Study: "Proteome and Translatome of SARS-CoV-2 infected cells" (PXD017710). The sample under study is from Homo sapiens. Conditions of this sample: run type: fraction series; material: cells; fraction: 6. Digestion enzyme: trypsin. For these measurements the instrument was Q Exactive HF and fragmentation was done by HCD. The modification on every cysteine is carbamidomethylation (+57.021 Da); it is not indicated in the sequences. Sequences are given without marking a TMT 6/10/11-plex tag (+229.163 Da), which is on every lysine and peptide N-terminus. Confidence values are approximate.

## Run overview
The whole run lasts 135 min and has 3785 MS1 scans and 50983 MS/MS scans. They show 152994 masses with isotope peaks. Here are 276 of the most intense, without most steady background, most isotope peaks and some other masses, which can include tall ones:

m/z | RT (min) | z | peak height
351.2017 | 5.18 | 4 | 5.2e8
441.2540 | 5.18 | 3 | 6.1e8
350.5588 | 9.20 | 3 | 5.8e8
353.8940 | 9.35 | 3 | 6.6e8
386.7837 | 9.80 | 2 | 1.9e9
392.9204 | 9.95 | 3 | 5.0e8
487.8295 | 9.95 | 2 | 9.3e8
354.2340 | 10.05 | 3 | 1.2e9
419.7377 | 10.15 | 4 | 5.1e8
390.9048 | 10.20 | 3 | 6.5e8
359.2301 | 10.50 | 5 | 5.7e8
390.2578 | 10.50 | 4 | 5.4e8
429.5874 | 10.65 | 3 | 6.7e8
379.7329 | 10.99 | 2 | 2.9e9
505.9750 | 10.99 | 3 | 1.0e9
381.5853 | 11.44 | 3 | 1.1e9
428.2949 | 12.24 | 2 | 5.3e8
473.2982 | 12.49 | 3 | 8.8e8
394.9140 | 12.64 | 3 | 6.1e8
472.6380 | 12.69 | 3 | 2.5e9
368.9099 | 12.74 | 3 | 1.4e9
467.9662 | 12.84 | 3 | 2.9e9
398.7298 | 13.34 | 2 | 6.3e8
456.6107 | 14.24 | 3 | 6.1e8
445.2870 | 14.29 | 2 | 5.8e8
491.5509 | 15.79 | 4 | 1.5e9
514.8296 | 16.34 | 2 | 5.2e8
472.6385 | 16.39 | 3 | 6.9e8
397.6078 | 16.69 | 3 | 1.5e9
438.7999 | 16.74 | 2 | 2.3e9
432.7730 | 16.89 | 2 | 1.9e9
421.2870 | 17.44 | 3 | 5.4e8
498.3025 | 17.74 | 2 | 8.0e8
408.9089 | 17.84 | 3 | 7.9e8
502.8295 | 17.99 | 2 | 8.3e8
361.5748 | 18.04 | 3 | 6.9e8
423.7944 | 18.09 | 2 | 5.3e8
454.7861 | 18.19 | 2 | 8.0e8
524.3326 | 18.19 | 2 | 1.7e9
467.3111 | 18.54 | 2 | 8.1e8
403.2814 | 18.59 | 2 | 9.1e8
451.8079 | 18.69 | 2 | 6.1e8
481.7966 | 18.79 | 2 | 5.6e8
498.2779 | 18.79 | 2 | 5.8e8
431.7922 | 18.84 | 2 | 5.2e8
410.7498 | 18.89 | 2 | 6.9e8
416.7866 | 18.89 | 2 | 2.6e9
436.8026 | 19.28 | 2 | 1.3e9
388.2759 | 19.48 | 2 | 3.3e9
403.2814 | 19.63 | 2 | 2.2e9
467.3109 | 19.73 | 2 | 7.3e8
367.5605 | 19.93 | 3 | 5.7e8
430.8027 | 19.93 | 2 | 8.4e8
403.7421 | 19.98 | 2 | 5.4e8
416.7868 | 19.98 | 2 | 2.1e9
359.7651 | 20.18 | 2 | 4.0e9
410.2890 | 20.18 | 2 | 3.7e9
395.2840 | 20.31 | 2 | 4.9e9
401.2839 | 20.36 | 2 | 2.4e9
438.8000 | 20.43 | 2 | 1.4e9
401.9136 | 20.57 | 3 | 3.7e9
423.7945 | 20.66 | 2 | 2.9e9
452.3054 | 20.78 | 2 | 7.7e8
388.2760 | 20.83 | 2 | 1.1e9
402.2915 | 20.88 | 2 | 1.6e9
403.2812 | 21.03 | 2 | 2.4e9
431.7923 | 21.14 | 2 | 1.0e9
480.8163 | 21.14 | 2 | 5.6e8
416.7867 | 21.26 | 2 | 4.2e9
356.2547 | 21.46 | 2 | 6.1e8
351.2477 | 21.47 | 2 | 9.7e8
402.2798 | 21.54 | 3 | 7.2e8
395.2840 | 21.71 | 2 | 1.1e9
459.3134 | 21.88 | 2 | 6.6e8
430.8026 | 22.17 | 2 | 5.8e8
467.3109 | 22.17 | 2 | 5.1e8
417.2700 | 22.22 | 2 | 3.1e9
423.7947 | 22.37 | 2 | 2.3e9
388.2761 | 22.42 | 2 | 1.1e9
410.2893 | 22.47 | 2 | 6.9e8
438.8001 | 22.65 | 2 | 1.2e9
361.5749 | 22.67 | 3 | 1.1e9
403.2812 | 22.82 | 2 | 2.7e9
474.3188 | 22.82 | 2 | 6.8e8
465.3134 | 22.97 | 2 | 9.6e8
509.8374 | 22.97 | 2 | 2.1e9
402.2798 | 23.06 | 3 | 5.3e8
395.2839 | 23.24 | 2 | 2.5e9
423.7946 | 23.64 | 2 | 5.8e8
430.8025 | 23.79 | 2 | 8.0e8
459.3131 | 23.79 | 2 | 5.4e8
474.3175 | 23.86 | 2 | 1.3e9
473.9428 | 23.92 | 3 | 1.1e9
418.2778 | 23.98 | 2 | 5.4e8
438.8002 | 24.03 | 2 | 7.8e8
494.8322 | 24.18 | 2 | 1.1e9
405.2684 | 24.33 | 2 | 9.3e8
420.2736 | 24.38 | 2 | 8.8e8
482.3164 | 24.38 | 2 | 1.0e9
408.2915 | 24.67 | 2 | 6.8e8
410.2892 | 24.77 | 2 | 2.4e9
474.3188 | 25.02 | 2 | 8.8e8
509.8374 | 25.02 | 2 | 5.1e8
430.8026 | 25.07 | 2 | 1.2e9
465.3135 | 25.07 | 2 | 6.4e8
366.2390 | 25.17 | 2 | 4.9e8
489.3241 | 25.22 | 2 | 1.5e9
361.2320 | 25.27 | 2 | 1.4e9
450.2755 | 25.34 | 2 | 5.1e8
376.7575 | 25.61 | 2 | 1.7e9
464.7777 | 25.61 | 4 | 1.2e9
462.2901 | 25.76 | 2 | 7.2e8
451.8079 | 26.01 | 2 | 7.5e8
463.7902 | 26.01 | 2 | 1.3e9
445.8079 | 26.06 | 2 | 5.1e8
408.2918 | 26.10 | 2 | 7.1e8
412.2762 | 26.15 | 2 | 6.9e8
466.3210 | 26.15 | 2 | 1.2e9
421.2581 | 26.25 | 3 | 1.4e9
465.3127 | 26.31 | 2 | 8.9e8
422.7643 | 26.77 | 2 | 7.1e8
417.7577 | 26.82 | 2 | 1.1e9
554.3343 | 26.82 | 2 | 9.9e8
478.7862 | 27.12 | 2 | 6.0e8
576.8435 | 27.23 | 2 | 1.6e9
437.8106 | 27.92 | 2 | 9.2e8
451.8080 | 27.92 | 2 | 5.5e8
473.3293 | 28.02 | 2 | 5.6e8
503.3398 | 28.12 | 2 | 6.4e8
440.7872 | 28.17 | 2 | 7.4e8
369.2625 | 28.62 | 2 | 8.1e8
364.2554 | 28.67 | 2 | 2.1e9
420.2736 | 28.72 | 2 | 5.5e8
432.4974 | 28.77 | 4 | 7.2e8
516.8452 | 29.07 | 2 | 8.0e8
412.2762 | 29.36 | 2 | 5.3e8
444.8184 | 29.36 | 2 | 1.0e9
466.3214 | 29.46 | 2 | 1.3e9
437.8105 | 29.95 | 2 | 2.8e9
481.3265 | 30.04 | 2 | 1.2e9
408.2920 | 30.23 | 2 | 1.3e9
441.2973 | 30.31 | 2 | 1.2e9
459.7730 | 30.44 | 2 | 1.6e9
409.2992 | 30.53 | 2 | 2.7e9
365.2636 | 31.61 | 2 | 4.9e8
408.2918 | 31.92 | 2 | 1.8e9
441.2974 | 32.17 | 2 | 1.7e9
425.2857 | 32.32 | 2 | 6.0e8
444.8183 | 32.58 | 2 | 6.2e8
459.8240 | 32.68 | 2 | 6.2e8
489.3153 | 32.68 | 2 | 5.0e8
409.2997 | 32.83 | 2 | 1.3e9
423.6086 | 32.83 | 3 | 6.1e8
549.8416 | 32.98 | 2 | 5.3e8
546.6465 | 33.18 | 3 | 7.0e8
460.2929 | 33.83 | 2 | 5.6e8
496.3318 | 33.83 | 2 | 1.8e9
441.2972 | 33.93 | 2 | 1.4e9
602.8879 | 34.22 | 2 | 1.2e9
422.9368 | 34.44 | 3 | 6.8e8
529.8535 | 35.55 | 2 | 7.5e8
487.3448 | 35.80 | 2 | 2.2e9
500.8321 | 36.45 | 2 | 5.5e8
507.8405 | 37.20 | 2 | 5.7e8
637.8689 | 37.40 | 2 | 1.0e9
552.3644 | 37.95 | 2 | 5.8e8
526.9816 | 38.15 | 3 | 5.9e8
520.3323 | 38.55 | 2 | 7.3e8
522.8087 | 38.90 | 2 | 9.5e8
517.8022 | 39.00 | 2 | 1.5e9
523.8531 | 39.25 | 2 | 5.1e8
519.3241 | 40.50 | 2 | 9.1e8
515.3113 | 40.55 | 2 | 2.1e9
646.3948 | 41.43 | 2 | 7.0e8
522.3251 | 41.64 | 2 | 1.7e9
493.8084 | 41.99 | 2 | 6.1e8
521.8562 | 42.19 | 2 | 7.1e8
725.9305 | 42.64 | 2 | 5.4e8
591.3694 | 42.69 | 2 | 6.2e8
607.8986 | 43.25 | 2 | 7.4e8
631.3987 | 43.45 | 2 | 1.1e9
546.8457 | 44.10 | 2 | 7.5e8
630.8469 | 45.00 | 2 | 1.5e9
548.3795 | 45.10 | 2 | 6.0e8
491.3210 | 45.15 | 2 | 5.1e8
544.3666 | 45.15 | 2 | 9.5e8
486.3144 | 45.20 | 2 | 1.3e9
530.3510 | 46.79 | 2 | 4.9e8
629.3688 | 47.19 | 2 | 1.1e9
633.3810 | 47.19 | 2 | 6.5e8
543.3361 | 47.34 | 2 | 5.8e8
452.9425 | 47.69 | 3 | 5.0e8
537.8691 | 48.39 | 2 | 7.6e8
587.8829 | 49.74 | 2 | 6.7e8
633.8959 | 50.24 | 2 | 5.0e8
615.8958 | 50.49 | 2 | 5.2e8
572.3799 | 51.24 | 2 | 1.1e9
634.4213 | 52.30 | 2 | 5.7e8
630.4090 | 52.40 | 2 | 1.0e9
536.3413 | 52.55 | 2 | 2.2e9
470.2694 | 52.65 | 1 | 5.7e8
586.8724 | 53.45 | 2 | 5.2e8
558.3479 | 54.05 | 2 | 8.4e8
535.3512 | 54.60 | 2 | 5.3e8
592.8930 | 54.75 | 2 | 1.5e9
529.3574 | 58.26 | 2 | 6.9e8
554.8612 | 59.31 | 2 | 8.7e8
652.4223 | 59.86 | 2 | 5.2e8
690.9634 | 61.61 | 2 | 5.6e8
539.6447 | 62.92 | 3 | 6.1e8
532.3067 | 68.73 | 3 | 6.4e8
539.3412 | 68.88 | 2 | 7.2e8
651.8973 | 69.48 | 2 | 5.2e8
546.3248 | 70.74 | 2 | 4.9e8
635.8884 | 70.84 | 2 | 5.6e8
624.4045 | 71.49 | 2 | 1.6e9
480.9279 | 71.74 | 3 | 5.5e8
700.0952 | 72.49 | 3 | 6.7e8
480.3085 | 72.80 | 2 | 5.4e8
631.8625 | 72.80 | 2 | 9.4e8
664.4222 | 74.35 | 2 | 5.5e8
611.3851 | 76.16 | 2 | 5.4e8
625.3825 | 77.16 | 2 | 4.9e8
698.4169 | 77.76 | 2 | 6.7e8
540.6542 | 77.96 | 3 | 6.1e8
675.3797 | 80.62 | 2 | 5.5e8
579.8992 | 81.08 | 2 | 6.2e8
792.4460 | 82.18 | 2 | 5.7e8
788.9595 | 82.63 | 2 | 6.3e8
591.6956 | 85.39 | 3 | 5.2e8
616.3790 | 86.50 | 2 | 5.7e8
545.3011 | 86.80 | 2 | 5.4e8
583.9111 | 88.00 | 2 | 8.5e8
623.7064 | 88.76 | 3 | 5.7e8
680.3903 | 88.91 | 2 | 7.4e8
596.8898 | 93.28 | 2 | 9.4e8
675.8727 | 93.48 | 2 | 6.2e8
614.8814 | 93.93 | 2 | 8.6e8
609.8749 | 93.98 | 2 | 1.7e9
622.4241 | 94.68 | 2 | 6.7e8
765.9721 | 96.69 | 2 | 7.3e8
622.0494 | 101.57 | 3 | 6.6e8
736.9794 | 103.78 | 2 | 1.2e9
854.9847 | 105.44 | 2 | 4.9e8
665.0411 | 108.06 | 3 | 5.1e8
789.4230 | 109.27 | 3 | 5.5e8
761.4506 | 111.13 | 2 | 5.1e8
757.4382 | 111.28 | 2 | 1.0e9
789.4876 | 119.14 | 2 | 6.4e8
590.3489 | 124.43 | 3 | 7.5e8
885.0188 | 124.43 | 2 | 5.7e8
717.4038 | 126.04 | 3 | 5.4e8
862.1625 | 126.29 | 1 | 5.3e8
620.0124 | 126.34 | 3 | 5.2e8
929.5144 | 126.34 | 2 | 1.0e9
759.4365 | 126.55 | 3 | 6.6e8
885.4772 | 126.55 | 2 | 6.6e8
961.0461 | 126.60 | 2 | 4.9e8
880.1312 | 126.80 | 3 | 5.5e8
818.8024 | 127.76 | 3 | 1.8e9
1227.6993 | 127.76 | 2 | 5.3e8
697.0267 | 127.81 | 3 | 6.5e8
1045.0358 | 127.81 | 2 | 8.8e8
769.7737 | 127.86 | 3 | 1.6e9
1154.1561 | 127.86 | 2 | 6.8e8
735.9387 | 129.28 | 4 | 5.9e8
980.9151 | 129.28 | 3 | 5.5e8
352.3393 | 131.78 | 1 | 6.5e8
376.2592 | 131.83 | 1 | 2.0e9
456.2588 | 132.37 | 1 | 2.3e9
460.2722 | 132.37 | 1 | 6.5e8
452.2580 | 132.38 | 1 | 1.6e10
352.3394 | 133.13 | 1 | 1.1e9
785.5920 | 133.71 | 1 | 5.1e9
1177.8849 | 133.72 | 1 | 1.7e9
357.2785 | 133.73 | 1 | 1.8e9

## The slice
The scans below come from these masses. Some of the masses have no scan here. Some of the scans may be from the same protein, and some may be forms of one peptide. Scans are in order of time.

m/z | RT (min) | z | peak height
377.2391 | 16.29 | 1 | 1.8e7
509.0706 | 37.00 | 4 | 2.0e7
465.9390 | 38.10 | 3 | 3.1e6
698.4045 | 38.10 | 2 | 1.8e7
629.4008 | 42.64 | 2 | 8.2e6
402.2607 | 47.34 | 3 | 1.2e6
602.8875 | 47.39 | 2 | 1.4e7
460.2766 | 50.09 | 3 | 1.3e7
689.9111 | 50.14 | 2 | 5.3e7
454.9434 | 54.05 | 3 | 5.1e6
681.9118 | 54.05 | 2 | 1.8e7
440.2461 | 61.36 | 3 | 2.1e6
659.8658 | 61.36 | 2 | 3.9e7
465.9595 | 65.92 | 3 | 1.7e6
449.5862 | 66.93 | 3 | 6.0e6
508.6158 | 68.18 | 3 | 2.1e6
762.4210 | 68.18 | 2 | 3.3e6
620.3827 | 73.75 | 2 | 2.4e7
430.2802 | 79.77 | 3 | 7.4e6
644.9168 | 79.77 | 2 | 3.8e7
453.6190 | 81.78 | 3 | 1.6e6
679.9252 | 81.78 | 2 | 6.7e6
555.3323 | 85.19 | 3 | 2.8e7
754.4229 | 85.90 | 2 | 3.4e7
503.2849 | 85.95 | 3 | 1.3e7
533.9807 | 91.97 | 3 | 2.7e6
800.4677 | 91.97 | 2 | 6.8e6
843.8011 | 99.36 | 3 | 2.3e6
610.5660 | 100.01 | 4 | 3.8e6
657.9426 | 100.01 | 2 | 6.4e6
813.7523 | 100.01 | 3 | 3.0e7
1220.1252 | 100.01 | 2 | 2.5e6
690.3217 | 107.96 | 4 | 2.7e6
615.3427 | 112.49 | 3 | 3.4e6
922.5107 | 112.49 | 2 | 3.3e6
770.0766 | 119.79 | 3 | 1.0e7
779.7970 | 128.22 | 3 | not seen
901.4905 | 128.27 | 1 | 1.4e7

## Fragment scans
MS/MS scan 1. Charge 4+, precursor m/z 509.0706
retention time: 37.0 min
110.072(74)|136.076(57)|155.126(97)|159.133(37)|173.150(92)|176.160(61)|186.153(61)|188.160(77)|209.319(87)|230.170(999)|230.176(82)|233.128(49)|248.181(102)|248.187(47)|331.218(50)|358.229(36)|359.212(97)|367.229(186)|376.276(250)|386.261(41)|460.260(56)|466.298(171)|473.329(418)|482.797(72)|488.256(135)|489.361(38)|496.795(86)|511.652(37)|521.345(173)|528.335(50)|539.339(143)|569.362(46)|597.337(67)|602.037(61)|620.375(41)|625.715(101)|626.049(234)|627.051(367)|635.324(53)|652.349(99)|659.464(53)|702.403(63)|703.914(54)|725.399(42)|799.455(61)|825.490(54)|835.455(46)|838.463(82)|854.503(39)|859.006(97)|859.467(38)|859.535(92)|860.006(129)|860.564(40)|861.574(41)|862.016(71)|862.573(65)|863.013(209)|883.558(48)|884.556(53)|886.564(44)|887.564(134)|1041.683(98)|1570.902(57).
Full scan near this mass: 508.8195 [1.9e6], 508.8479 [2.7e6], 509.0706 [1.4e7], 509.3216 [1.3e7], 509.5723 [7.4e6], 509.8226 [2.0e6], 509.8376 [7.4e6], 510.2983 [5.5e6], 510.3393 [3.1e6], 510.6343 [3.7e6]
Top hit: no reliable match

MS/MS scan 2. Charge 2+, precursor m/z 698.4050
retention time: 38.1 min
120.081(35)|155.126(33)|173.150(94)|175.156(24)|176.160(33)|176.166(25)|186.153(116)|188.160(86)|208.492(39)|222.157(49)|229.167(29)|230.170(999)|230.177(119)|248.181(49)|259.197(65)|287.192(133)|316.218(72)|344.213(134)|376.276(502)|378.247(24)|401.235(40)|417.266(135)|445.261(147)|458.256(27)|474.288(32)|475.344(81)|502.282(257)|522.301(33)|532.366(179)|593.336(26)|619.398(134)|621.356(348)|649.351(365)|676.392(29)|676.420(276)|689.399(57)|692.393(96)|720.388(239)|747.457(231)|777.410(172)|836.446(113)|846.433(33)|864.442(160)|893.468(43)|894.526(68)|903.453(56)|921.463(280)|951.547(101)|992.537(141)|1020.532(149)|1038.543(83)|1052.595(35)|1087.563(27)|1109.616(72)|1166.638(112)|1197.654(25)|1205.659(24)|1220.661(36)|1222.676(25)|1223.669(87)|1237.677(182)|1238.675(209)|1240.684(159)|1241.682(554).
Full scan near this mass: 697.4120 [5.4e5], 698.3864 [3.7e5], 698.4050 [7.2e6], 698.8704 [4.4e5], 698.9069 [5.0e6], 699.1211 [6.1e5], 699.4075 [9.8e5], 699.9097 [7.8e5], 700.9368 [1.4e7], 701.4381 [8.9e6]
Top hit: GGTGFAGSGVK
P(correct): 99%
From: Nitric oxide synthase-interacting protein (NOSIP, Q9Y314)
Peak labels:
immonium F 120.081
cleaved tag 230.170
a1 259.197
b1 287.192
a2 316.218
b2 344.213
y1 376.276
a3 417.266
b3 445.261
a4 474.288
y2 475.344
b4 502.282
y3 532.366
y4 619.398
a5 621.356
b5 649.351
y5 676.420
precursor-18^2 689.399
a6 692.393
b6 720.388
y6 747.457
b7 777.410
a8 836.446
b8-18 846.433
b8 864.442
a9 893.468
y7 894.526
b9-18 903.453
b9 921.463
y8 951.547
a10 992.537
b10 1020.532
y9 1052.595
y10 1109.616

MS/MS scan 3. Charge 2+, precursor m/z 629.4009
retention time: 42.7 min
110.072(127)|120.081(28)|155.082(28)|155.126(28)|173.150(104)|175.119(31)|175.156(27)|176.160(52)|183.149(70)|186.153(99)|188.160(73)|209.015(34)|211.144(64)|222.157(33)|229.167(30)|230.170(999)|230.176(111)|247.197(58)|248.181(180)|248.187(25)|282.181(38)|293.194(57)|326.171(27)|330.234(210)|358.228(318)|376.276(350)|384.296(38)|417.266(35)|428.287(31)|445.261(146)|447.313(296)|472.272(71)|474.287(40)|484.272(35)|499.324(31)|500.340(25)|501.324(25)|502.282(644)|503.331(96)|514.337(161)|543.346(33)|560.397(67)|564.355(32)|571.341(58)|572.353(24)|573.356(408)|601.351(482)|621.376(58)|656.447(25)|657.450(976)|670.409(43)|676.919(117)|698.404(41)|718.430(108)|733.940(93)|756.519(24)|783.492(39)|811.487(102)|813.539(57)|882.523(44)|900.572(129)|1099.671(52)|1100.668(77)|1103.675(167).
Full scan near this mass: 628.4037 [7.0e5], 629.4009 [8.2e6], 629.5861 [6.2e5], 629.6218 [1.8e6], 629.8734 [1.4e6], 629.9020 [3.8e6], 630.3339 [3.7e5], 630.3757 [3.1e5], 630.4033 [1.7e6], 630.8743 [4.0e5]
Top hit: QSGVPLAK
P(correct): 99%
From: HEAT repeat-containing protein 1 (HEATR1, Q9H583)
Peak labels:
int(PL-28) 183.149
int(PL) 211.144
cleaved tag 230.170
int(PLA) 282.181
a1 330.234
b1 358.228
y1 376.276
a2 417.266
b2 445.261
y2 447.313
a3 474.287
b3-18 484.272
b3 502.282
y3 560.397
a4 573.356
b4 601.351
y4 657.450
a5 670.409
b5 698.404
y5 756.519
a6 783.492
b6 811.487
y6 813.539
b7 882.523
y7 900.572

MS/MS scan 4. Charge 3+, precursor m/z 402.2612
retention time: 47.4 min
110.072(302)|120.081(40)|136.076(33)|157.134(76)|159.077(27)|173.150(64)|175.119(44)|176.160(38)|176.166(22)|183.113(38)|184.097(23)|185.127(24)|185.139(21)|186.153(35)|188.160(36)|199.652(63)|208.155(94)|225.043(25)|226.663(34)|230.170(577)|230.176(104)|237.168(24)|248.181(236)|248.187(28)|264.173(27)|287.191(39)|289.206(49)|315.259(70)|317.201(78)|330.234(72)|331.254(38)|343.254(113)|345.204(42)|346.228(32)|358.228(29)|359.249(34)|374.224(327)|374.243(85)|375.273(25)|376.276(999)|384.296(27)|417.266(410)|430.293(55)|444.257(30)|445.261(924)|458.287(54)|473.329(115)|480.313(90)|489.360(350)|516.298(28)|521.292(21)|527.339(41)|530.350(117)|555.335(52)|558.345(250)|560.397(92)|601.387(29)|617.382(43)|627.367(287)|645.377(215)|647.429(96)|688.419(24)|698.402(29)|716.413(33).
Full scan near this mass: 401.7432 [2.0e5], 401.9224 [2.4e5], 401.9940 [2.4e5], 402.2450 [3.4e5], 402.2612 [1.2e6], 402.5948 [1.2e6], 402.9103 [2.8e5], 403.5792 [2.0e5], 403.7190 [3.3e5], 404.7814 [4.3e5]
Top hit: SGAISAIK
P(correct): 99%
From: Negative elongation factor E (NELFE, P18615)
Peak labels:
int(AI-28) 157.134
int(SA) 159.077
int(AI) 185.127
cleaved tag 230.170
a1 289.206
b1 317.201
a2 346.228
y1-17 359.249
b2 374.224
y1 376.276
a3 417.266
b3 445.261
y2 489.360
a4 530.350
b4 558.345
y3 560.397
a5 617.382
b5-18 627.367
b5 645.377
y4 647.429
a6 688.419
b6-18 698.402
b6 716.413

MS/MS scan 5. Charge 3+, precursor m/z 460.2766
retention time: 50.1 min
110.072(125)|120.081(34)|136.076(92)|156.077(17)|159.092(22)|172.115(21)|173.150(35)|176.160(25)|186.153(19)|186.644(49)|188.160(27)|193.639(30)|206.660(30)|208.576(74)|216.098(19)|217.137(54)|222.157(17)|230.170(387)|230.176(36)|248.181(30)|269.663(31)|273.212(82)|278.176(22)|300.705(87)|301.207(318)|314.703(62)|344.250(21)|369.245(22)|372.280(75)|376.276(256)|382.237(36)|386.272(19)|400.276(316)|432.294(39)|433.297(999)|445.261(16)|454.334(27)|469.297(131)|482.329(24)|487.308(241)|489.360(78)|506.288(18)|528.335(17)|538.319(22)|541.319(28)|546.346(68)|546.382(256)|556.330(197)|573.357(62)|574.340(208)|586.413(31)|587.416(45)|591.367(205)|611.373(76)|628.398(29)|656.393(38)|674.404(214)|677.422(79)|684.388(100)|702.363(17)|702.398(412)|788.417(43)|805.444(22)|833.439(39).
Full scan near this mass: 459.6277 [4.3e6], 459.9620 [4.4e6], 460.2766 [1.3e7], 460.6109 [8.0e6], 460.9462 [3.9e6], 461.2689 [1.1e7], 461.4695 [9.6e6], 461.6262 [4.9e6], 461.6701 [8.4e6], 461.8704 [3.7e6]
Top hit: AVSSQMIGK
P(correct): 99%
From: Succinate--CoA ligase [ADP-forming] subunit beta, mitochondrial (SUCLA2, Q9P2R7)
Peak labels:
int(SQ) 216.098
cleaved tag 230.170
a1 273.212
b1 301.207
a2 372.280
y1 376.276
b2 400.276
y2 433.297
b3-18 469.297
b3 487.308
a4 546.346
y3 546.382
b4-18 556.330
b4 574.340
a5 674.404
y4 677.422
b5-18 684.388
b5 702.398
a6 805.444
b6 833.439

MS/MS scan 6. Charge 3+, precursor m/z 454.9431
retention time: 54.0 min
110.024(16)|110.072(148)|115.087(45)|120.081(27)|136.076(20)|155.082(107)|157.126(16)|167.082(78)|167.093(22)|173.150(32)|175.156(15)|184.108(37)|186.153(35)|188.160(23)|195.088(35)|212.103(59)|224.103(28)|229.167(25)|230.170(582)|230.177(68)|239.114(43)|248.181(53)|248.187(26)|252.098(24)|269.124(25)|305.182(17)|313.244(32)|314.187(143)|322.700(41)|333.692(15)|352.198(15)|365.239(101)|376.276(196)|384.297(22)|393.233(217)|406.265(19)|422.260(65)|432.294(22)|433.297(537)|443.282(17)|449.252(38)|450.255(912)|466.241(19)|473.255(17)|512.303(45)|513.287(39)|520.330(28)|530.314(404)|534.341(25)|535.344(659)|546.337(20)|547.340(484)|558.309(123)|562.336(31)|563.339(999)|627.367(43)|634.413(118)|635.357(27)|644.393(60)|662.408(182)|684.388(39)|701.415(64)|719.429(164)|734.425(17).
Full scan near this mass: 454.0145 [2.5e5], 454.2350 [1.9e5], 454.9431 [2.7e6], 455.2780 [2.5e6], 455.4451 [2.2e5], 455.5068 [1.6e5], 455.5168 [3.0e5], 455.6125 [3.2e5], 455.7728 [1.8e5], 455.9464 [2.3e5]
Top hit: YGLVGPNGK
P(correct): 99%
From: ATP-binding cassette sub-family F member 1 (ABCF1, Q8NE71)
Peak labels:
immonium Y 136.076
int(GP) 155.082
int(PN-28) 184.108
int(PN) 212.103
cleaved tag 230.170
int(GPN) 269.124
y4-17^2 314.187
y4^2 322.700
a1 365.239
y1 376.276
b1 393.233
a2 422.260
y2 433.297
b2 450.255
y3-17 530.314
a3 535.344
y3 547.340
b3 563.339
y4-17 627.367
a4 634.413
y4 644.393
b4 662.408
y5-17 684.388
y5 701.415
b5 719.429

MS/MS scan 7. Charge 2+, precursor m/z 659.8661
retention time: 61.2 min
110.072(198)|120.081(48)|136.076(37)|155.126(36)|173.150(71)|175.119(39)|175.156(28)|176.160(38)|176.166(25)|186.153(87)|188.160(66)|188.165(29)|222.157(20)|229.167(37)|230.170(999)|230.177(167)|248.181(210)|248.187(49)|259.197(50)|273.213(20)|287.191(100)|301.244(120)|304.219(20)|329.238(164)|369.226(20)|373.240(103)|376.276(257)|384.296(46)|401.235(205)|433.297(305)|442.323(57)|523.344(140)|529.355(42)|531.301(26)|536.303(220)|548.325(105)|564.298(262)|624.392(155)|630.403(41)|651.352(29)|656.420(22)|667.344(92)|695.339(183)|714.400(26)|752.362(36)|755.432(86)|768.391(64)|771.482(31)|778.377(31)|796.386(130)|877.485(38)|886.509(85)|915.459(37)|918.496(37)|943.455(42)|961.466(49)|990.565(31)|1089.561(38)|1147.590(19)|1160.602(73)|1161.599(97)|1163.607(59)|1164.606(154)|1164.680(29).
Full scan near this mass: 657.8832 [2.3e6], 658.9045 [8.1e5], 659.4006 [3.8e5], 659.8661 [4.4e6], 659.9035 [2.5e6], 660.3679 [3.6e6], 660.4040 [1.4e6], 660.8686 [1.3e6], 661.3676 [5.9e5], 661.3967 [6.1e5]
Top hit: GNYMTFK
P(correct): 99%
From: ATP-binding cassette sub-family F member 1 (ABCF1, Q8NE71)
Peak labels:
immonium F 120.081
immonium Y 136.076
cleaved tag 230.170
a1 259.197
b1 287.191
a2 373.240
y1 376.276
b2 401.235
y2 523.344
a3 536.303
b3 564.298
y3 624.392
precursor-17^2 651.352
a4 667.344
b4 695.339
y4 755.432
a5 768.391
b5-18 778.377
b5 796.386
a6 915.459
y5 918.496
b6 943.455

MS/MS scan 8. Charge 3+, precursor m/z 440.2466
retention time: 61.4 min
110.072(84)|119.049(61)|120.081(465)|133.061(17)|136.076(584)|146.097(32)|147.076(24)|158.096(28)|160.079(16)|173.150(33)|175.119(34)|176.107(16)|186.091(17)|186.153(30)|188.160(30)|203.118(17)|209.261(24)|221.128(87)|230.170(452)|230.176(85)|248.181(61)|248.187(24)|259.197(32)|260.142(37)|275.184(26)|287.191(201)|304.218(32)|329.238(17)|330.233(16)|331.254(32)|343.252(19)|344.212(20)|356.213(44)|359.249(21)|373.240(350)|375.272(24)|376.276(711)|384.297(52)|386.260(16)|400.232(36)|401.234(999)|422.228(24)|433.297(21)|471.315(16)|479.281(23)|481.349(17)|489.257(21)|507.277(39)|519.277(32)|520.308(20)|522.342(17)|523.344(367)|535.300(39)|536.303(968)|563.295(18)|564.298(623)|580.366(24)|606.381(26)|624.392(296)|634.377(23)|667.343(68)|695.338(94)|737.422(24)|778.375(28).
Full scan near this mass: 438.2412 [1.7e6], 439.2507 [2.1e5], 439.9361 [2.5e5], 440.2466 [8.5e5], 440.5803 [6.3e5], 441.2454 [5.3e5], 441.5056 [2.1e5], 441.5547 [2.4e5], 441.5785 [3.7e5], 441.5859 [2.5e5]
Same neutral mass as scan 7, at another charge and at about the same time. Recurring here: that scan's b1, b2, b3, b4, y1, y2 and y3.
Top hit: GNYMTFK
P(correct): 99%
From: ATP-binding cassette sub-family F member 1 (ABCF1, Q8NE71)
Peak labels:
immonium F 120.081
immonium Y 136.076
cleaved tag 230.170
a1 259.197
b1 287.191
y1-17 359.249
a2 373.240
y1 376.276
b2 401.234
y2 523.344
a3 536.303
b3 564.298
y3-18 606.381
y3 624.392
a4 667.343
b4 695.338
y4-18 737.422
b5-18 778.375

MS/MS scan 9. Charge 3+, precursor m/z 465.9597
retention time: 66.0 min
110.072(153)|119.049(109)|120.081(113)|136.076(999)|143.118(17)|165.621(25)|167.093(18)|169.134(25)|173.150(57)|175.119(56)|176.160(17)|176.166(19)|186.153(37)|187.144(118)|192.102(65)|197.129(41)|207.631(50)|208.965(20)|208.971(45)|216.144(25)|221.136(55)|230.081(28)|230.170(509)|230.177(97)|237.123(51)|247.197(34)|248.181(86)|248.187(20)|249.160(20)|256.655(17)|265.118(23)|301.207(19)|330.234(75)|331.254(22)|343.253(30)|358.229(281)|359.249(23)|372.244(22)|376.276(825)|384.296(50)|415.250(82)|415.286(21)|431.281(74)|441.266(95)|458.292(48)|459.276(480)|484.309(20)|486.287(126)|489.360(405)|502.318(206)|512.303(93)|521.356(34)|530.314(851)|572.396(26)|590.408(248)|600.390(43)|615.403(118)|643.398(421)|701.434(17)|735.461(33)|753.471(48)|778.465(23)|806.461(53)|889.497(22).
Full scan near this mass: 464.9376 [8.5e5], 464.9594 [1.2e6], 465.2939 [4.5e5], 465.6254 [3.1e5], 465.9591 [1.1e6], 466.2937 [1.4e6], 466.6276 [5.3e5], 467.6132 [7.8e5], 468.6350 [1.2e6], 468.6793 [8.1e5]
Top hit: QTALYTLK
P(correct): 99%
From: HEAT repeat-containing protein 1 (HEATR1, Q9H583)
Peak labels:
immonium Y 136.076
cleaved tag 230.170
int(YT-28) 237.123
int(YT) 265.118
a1 330.234
b1 358.229
y1-17 359.249
y1 376.276
a2 431.281
b2-18 441.266
b2 459.276
y2 489.360
a3 502.318
b3-18 512.303
b3 530.314
y3-18 572.396
y3 590.408
a4 615.403
b4 643.398
y4-18 735.461
y4 753.471
a5 778.465
b5 806.461
b6-18 889.497

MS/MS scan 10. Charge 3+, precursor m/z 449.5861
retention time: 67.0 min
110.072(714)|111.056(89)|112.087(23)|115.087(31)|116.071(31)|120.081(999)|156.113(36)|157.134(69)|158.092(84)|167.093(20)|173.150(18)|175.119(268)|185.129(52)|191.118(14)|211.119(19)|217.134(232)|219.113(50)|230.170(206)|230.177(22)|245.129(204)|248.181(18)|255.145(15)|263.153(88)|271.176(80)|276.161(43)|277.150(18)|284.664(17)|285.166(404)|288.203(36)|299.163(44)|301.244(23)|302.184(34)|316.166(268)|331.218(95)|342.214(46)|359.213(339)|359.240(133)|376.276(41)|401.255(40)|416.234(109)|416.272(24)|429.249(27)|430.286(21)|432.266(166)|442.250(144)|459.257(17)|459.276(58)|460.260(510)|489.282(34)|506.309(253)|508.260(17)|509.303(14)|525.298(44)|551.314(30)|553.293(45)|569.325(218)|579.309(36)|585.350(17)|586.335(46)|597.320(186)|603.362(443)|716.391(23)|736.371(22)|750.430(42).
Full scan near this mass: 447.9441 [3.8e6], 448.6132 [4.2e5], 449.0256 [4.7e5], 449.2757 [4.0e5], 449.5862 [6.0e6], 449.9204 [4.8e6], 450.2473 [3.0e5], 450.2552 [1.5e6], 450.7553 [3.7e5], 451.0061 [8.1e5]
Top hit: ETHFPFAIR
P(correct): 99%
From: HEAT repeat-containing protein 1 (HEATR1, Q9H583)
Peak labels:
immonium H 110.072
immonium R-17 112.087
immonium F 120.081
int(AI-28) 157.134
y1-17 158.092
y1 175.119
int(AI) 185.129
int(FA-28) 191.118
int(FP-28) 217.134
int(FA) 219.113
cleaved tag 230.170
int(FP) 245.129
y2-17 271.176
y2 288.203
b3^2 299.163
y5^2 302.184
int(PFA) 316.166
a1 331.218
y3-17 342.214
b1 359.213
y3 359.240
int(PFAI) 429.249
a2 432.266
b2-18 442.250
b2 460.260
y4-17 489.282
y4 506.309
a3 569.325
b3-18 579.309
y5-17 586.335
b3 597.320
y5 603.362
y6 750.430

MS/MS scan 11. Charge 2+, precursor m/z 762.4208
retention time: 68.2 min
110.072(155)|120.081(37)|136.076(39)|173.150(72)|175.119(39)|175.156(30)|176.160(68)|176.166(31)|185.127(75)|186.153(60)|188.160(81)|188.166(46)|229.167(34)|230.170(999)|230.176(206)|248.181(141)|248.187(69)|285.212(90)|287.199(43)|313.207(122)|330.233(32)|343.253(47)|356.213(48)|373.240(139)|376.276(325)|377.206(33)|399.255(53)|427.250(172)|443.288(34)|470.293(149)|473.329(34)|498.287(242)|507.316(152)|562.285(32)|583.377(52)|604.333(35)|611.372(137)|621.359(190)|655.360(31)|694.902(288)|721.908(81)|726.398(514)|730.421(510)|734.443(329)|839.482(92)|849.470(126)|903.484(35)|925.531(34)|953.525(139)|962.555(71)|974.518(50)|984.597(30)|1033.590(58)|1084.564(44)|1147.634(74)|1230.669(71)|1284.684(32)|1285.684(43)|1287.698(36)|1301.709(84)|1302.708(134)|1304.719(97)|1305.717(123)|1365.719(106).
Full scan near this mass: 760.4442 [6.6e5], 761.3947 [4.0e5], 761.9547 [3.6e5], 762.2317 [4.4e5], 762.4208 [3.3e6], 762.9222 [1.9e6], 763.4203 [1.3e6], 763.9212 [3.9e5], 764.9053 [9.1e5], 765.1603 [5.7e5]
Top hit: M(ox)NALDLNMK
P(correct): 99%
From: Heme oxygenase 2 (HMOX2, P30519)
Peak labels:
cleaved tag 230.170
y1 376.276
b1 377.206
b2-64 427.250
b3-64 498.287
y2 507.316
b3 562.285
y3-17 604.333
b4-64 611.372
y3 621.359
b5-64 726.398
precursor-64^2 730.421
y4 734.443
b6-64 839.482
y5 849.470
b6 903.484
b7-64 953.525
y6 962.555
y7 1033.590
b8-64 1084.564
y8 1147.634

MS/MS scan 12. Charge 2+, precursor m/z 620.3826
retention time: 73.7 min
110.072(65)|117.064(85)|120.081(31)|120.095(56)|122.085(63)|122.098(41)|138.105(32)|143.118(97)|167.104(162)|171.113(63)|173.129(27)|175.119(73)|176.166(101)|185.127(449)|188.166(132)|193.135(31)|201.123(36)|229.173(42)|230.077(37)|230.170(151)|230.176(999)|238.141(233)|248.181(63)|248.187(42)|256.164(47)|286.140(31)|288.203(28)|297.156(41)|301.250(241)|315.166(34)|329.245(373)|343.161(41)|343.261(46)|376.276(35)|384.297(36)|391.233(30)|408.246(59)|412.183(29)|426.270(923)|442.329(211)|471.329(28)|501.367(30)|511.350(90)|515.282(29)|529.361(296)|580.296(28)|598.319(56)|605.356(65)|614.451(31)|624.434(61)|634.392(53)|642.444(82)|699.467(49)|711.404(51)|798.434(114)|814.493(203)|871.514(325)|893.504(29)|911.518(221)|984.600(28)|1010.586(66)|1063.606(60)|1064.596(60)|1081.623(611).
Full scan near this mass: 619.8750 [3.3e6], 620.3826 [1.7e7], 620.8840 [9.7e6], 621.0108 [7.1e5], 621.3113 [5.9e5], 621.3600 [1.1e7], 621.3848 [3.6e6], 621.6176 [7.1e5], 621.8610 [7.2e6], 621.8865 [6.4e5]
Top hit: none found

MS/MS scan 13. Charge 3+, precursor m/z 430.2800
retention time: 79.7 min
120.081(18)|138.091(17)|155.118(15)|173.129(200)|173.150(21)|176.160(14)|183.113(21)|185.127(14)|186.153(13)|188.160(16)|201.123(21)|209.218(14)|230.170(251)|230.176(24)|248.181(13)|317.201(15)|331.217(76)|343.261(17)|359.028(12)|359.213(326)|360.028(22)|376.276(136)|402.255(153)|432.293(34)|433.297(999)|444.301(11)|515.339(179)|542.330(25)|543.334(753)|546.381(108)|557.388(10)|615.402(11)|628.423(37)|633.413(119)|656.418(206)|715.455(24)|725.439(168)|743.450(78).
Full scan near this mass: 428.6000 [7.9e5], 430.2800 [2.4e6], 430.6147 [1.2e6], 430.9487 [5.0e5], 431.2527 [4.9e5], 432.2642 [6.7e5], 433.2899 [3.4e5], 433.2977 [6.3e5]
Top hit: EALLSIGK
P(correct): 99%
From: Protein FAM136A (FAM136A, Q96C01)
Peak labels:
int(LS-28) 173.129
int(LS-18) 183.113
int(AL) 185.127
int(LS) 201.123
cleaved tag 230.170
a1 331.217
b1 359.213
y1 376.276
a2 402.255
y2 433.297
a3 515.339
b3 543.334
y3 546.381
y4-18 615.402
a4 628.423
y4 633.413
b4 656.418
a5 715.455
b5-18 725.439
b5 743.450

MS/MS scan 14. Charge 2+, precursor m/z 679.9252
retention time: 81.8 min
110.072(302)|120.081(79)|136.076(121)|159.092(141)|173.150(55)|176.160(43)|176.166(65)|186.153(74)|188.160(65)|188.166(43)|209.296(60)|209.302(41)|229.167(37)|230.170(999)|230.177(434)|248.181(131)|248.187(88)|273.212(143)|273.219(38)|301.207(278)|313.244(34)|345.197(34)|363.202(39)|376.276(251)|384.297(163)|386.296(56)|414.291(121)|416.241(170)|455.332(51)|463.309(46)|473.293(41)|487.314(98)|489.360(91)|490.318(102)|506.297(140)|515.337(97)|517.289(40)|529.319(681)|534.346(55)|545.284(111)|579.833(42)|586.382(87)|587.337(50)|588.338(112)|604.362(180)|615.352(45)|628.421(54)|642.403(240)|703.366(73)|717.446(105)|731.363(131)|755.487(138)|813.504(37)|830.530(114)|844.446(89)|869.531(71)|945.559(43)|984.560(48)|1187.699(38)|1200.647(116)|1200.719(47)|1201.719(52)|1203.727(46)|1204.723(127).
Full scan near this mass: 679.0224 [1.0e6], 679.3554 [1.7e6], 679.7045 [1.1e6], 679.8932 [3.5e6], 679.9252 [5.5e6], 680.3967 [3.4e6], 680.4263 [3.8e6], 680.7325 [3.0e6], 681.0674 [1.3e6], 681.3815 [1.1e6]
Top hit: ALDLLNNK
P(correct): 99%
From: HEAT repeat-containing protein 1 (HEATR1, Q9H583)
Peak labels:
cleaved tag 230.170
a1 273.212
b1 301.207
y1 376.276
a2 386.296
b2 414.291
y2-17 473.293
y2 490.318
b3 529.319
y3-17 587.337
y3 604.362
b4 642.403
y4 717.446
b5 755.487
y5-17 813.504
y5 830.530
b6 869.531
y6 945.559

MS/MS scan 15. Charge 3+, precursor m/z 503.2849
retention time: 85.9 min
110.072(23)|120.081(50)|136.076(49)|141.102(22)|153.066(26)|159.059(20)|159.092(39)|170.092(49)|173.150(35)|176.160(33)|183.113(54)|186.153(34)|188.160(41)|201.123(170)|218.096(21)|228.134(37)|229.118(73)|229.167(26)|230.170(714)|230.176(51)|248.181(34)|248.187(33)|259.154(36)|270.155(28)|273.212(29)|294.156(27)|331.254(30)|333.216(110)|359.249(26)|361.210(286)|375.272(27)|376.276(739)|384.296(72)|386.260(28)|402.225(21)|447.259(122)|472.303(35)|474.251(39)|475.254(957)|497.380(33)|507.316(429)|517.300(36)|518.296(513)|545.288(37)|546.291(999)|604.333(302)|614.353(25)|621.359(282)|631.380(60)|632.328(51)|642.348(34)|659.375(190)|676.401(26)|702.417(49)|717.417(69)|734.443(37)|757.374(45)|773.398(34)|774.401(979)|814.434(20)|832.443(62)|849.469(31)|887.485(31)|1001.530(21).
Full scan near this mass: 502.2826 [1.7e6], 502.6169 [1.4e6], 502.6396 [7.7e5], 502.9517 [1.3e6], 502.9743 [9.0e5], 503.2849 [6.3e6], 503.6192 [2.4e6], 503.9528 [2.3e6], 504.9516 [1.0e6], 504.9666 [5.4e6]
Compared with scan 11, this peptide measures about 15.99 Da lighter. The peaks in common include scan 11's y1, y2, y3, y4 and y5. Shifted by that mass: that scan's b1 to 361.210, b3 to 546.291, b6 to 887.485.
Top hit: MNALDLNMK
P(correct): 99%
From: Heme oxygenase 2 (HMOX2, P30519)
Peak labels:
int(LD-28) 201.123
int(LN) 228.134
int(LD) 229.118
cleaved tag 230.170
a1 333.216
y1-17 359.249
b1 361.210
y1 376.276
a2 447.259
b2 475.254
y2 507.316
y7^2 517.300
a3 518.296
b3 546.291
y3-17 604.333
y3 621.359
a4 631.380
b4-17 642.348
b4 659.375
y4-17 717.417
y4 734.443
b5-17 757.374
b5 774.401
y5-17 832.443
y5 849.469
b6 887.485
b7 1001.530

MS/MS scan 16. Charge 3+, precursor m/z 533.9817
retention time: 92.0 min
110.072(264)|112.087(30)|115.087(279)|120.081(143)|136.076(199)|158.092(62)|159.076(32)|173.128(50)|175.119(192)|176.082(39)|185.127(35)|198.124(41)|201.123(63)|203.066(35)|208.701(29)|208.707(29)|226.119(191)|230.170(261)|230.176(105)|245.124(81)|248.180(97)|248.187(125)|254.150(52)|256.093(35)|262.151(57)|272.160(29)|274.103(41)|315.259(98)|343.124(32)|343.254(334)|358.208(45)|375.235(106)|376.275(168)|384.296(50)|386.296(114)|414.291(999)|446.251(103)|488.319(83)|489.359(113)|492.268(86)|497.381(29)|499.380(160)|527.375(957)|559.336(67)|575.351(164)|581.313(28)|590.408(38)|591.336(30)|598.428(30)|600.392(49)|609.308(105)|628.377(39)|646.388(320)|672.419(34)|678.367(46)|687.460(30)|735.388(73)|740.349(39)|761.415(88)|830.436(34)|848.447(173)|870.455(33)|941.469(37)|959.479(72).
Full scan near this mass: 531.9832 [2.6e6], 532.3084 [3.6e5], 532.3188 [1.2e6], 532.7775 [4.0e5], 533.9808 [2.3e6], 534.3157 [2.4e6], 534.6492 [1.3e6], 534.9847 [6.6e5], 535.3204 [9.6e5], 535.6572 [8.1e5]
Top hit: LALPQSDASLLSR
P(correct): 99%
From: HEAT repeat-containing protein 1 (HEATR1, Q9H583)
Peak labels:
immonium R-17 112.087
y1-17 158.092
int(AS) 159.076
int(SL-28) 173.128
y1 175.119
int(AL) 185.127
int(PQ-28) 198.124
int(SL) 201.123
int(SD) 203.066
int(PQ) 226.119
cleaved tag 230.170
y2-17 245.124
int(ASL-18) 254.150
int(SDA-18) 256.093
y2 262.151
int(ASL) 272.160
int(SDA) 274.103
a1 315.259
b1 343.254
y3-17 358.208
y3 375.235
a2 386.296
b2 414.291
y4 488.319
a3 499.380
b3 527.375
y5 575.351
y6-18 628.377
y6 646.388
y7 761.415
y8-18 830.436
y8 848.447
y9-17 959.479

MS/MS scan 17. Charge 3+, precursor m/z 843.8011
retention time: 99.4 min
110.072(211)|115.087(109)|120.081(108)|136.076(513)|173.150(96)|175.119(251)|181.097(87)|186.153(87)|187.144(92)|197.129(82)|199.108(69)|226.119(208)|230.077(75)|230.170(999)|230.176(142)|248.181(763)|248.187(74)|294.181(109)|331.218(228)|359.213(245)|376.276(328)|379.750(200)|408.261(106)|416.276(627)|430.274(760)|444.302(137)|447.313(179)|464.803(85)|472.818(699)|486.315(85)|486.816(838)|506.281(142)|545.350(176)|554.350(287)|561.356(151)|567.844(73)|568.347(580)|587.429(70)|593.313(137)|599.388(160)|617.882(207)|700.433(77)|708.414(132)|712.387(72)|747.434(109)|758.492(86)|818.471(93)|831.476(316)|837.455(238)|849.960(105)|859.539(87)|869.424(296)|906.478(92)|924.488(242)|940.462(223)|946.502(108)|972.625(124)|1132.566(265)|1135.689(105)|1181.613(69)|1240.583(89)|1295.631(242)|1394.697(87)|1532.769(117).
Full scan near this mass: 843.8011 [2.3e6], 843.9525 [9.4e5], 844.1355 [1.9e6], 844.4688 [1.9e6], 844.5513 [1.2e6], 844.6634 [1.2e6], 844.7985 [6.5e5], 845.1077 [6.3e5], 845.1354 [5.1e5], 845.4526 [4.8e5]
Top hit: KGNTLYVYGEDMTPTLLR
P(correct): 99%
From: Negative elongation factor E (NELFE, P18615)
Peak labels:
immonium Y 136.076
y1 175.119
cleaved tag 230.170
b3^2 379.750
b4^2 430.274
b5^2 486.816
b6^2 568.347
b1 587.429
y5 599.388
b7^2 617.882
y6 700.433
b3 758.492
y7 831.476
b11^2 849.960
b4 859.539
b12-18^2 906.478
y8 946.502
b5 972.625
y10 1132.566
b6 1135.689
y11 1295.631
y12 1394.697
Likely interfering peptide: EFSFEAWNAK, charge 2, m/z 843.95; its peaks: y1 376.276, y2 447.313, b2 506.281, y3 561.356, b3 593.313, y4 747.434, y5 818.471, b5 869.424, b6 940.462, y8 1181.613, b8 1240.583

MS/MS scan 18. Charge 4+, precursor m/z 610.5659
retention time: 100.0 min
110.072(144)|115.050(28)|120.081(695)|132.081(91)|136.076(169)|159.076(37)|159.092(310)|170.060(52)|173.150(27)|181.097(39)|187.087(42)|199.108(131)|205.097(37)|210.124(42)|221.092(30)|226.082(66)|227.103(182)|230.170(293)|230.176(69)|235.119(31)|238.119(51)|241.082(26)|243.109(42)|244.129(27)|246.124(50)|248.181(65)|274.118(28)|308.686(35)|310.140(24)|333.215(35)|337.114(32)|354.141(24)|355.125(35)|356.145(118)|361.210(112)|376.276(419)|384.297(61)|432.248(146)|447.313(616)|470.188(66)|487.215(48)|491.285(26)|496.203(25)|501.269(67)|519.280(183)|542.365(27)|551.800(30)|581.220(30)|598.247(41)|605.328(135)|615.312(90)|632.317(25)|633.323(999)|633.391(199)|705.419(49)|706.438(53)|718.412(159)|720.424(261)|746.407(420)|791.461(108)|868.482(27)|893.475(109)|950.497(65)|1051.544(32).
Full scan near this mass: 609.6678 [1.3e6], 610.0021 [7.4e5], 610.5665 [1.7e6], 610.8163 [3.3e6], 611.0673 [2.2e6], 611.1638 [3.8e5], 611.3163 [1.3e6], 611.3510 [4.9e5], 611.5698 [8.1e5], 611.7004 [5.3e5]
Top hit: MASNIFGTPEENQASWAK
P(correct): 99%
From: Jupiter microtubule associated homolog 1 (JPT1, Q9UK76)
Peak labels:
immonium F 120.081
int(AS) 159.076
immonium W 159.092
int(TP-18) 181.097
int(TP) 199.108
int(FG) 205.097
int(PE) 227.103
cleaved tag 230.170
int(NQ) 243.109
int(SW-28) 246.124
int(SW) 274.118
y3-17^2 308.686
a1 333.215
int(PEE) 356.145
b1 361.210
y1 376.276
b2 432.248
y2 447.313
int(PEEN) 470.188
a3 491.285
b3-18 501.269
b3 519.280
int(PEENQ) 598.247
a4 605.328
b4-18 615.312
b4 633.323
y3 633.391
a5 718.412
y4 720.424
b5 746.407
y5 791.461
b6 893.475
b7 950.497
b8 1051.544

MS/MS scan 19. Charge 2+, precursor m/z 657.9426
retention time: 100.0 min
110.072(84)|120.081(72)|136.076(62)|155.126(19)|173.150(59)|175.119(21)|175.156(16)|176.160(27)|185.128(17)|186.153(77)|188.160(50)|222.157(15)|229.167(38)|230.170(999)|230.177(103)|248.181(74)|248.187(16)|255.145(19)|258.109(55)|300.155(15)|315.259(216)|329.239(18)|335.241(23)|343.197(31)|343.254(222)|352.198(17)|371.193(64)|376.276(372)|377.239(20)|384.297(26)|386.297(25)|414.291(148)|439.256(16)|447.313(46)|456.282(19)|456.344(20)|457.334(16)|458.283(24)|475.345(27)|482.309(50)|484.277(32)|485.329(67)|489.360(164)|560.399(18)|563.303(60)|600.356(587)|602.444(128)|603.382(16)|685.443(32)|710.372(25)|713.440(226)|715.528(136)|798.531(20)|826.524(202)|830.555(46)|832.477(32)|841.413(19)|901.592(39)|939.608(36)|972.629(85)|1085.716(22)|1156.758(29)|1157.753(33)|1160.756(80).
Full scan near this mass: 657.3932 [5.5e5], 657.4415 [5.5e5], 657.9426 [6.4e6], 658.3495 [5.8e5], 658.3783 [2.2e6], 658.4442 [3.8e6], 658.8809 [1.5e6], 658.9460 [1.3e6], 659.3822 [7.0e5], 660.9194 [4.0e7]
Top hit: IAADILIK
P(correct): 99%
From: HEAT repeat-containing protein 1 (HEATR1, Q9H583)
Peak labels:
cleaved tag 230.170
int(AAD) 258.109
int(ADI) 300.155
a1 315.259
b1 343.254
int(AADI) 371.193
y1 376.276
a2 386.297
b2 414.291
a3 457.334
b3 485.329
y2 489.360
b4 600.356
y3 602.444
a5 685.443
b5 713.440
y4 715.528
a6 798.531
b6 826.524
y5 830.555
y6 901.592
b7 939.608
y7 972.629

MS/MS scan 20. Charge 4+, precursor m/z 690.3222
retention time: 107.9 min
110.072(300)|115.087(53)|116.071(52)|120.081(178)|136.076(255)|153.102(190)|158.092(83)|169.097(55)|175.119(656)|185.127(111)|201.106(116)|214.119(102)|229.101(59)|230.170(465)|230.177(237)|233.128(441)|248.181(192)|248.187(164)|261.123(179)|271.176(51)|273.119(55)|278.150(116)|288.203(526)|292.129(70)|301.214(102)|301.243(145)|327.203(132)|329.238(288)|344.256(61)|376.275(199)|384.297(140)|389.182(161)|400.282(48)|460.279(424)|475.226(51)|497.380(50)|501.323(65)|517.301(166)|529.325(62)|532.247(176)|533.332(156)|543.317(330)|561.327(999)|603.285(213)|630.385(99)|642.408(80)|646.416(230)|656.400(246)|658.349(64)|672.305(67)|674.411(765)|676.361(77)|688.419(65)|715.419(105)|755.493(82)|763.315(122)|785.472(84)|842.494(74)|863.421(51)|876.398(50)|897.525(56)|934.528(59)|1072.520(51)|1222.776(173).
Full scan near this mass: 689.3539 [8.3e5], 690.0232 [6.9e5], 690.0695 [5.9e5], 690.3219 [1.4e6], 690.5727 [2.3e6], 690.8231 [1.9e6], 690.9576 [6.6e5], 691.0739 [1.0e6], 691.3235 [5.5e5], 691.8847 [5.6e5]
Top hit: unknown

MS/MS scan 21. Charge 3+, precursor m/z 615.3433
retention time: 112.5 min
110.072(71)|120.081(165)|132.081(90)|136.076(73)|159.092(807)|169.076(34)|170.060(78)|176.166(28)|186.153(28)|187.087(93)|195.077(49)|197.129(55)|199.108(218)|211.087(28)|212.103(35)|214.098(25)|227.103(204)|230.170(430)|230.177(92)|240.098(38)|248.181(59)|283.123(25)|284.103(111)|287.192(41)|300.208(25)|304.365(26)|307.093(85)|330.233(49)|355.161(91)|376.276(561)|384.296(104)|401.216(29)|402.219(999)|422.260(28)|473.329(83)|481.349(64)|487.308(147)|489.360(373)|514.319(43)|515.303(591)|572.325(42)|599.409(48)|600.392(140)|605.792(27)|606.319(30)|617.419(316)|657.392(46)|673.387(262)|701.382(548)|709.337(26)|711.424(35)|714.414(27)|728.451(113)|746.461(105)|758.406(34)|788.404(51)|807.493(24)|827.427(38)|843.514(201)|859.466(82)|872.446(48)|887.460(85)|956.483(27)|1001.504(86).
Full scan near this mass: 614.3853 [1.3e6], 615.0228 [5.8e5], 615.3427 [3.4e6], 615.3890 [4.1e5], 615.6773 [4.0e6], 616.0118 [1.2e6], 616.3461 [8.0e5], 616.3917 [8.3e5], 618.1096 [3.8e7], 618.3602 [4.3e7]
Top hit: GDIWWNPEQLK
P(correct): 99%
From: HEAT repeat-containing protein 1 (HEATR1, Q9H583)
Peak labels:
immonium W 159.092
int(PE-28) 199.108
int(NP) 212.103
int(PE) 227.103
cleaved tag 230.170
b1 287.192
int(PEQ) 355.161
y1 376.276
b2 402.219
y5^2 422.260
a3 487.308
y2 489.360
b3 515.303
y7^2 572.325
y3-18 599.409
y3-17 600.392
y3 617.419
a4 673.387
b4 701.382
y4-18 728.451
y4 746.461
y5 843.514
a5 859.466
b5 887.460
b6 1001.504

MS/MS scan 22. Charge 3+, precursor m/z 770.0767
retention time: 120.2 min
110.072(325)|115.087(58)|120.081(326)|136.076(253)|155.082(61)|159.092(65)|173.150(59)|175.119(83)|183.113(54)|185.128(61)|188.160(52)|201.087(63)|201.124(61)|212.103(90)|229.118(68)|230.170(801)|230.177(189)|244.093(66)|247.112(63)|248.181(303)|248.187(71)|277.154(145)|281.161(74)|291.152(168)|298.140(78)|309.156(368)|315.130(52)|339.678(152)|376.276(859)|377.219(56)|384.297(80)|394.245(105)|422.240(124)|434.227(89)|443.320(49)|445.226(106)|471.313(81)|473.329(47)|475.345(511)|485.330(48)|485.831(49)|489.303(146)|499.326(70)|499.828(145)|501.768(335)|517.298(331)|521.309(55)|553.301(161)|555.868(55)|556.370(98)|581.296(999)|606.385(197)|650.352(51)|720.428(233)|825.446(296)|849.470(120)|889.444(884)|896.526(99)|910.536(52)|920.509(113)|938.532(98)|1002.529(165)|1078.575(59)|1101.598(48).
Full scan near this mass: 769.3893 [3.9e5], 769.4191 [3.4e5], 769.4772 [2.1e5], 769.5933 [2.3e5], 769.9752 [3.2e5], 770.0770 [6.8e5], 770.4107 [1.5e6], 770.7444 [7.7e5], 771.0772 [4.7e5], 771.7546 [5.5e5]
Top hit: M(ox)GFPPNIVESAAENMVK
P(correct): 99%
From: Succinate--CoA ligase [ADP-forming] subunit beta, mitochondrial (SUCLA2, Q9P2R7)
Peak labels:
immonium F 120.081
int(AE) 201.087
int(VE-28) 201.124
int(PN) 212.103
int(VE) 229.118
cleaved tag 230.170
int(EN) 244.093
int(PPN) 309.156
int(AEN) 315.130
y1 376.276
int(PPNI) 422.240
b2 434.227
y2 475.345
b3-64 517.298
int(PPNIV) 521.309
a3 553.301
b3 581.296
y3 606.385
int(PPNIVE) 650.352
y4 720.428
b6-64 825.446
y5 849.470
b6 889.444
y6 920.509
b7-64 938.532
b7 1002.529
y8 1078.575
b8 1101.598

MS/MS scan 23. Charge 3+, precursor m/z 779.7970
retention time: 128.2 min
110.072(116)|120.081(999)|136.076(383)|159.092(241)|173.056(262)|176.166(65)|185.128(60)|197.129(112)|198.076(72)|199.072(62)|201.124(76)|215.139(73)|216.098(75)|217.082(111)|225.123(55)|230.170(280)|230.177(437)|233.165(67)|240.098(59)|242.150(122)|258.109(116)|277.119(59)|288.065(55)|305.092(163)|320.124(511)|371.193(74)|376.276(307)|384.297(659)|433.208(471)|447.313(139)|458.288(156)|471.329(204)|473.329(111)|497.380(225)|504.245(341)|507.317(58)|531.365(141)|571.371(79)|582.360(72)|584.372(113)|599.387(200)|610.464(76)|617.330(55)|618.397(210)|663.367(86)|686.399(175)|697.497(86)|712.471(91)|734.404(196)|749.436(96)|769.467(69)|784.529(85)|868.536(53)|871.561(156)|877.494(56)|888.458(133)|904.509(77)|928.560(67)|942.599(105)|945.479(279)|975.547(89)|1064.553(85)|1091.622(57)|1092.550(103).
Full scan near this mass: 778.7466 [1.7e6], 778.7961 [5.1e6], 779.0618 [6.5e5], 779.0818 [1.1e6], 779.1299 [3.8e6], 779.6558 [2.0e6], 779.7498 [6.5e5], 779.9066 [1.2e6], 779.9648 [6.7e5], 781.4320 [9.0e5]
Top hit: no peptide assigned

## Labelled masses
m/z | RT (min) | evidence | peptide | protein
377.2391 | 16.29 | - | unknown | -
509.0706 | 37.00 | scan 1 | unknown | -
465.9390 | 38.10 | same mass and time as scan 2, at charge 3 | GGTGFAGSGVK | NOSIP
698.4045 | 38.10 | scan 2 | GGTGFAGSGVK | NOSIP
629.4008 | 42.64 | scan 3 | QSGVPLAK | HEATR1
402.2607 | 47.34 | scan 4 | SGAISAIK | NELFE
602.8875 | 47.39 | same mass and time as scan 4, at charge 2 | SGAISAIK | NELFE
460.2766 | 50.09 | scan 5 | AVSSQMIGK | SUCLA2
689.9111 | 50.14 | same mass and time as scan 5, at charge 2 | AVSSQMIGK | SUCLA2
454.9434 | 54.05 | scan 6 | YGLVGPNGK | ABCF1
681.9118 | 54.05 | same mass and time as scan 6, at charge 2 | YGLVGPNGK | ABCF1
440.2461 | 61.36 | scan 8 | GNYMTFK | ABCF1
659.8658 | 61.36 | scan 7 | GNYMTFK | ABCF1
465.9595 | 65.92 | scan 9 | QTALYTLK | HEATR1
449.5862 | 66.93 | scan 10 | ETHFPFAIR | HEATR1
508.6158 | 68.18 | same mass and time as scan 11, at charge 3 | M(ox)NALDLNMK | HMOX2
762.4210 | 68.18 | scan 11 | M(ox)NALDLNMK | HMOX2
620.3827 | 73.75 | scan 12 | unknown | -
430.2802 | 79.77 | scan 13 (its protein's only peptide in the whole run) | EALLSIGK | FAM136A (rests on one peptide)
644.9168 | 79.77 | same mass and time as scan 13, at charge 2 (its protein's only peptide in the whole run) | EALLSIGK | FAM136A (rests on one peptide)
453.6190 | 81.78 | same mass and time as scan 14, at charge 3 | ALDLLNNK | HEATR1
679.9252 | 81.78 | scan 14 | ALDLLNNK | HEATR1
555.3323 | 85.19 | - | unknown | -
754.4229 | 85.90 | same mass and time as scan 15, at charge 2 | MNALDLNMK | HMOX2
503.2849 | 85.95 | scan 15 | MNALDLNMK | HMOX2
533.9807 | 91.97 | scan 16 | LALPQSDASLLSR | HEATR1
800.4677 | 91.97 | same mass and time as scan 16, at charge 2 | LALPQSDASLLSR | HEATR1
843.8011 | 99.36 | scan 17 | KGNTLYVYGEDMTPTLLR | NELFE
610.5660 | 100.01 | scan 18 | MASNIFGTPEENQASWAK | JPT1
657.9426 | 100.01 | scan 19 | IAADILIK | HEATR1
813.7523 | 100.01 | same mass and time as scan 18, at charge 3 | MASNIFGTPEENQASWAK | JPT1
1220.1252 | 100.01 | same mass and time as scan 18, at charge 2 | MASNIFGTPEENQASWAK | JPT1
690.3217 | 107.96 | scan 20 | unknown | -
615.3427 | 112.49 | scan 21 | GDIWWNPEQLK | HEATR1
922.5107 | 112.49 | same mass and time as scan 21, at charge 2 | GDIWWNPEQLK | HEATR1
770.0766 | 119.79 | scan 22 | M(ox)GFPPNIVESAAENMVK | SUCLA2
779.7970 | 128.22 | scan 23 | unknown | -
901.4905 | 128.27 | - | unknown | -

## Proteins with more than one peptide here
- Scans 3, 9, 10, 14, 16, 19 and 21: 7 peptides of HEAT repeat-containing protein 1 (HEATR1, Q9H583). These scans cover residues 11-23, 168-175, 578-585, 720-728, 809-819, 1619-1626 and 1668-1675 of its 2144 residues.
- Scans 4 and 17: 2 peptides of Negative elongation factor E (NELFE, P18615). These scans cover residues 71-78 and 260-277 of its 380 residues.
- Scans 5 and 22: 2 peptides of Succinate--CoA ligase [ADP-forming] subunit beta, mitochondrial (SUCLA2, Q9P2R7). These scans cover residues 130-138 and 226-242 of its 463 residues.
- Scans 6, 7 and 8: 2 peptides of ATP-binding cassette sub-family F member 1 (ABCF1, Q8NE71). These scans cover residues 332-340 and 531-537 of its 845 residues.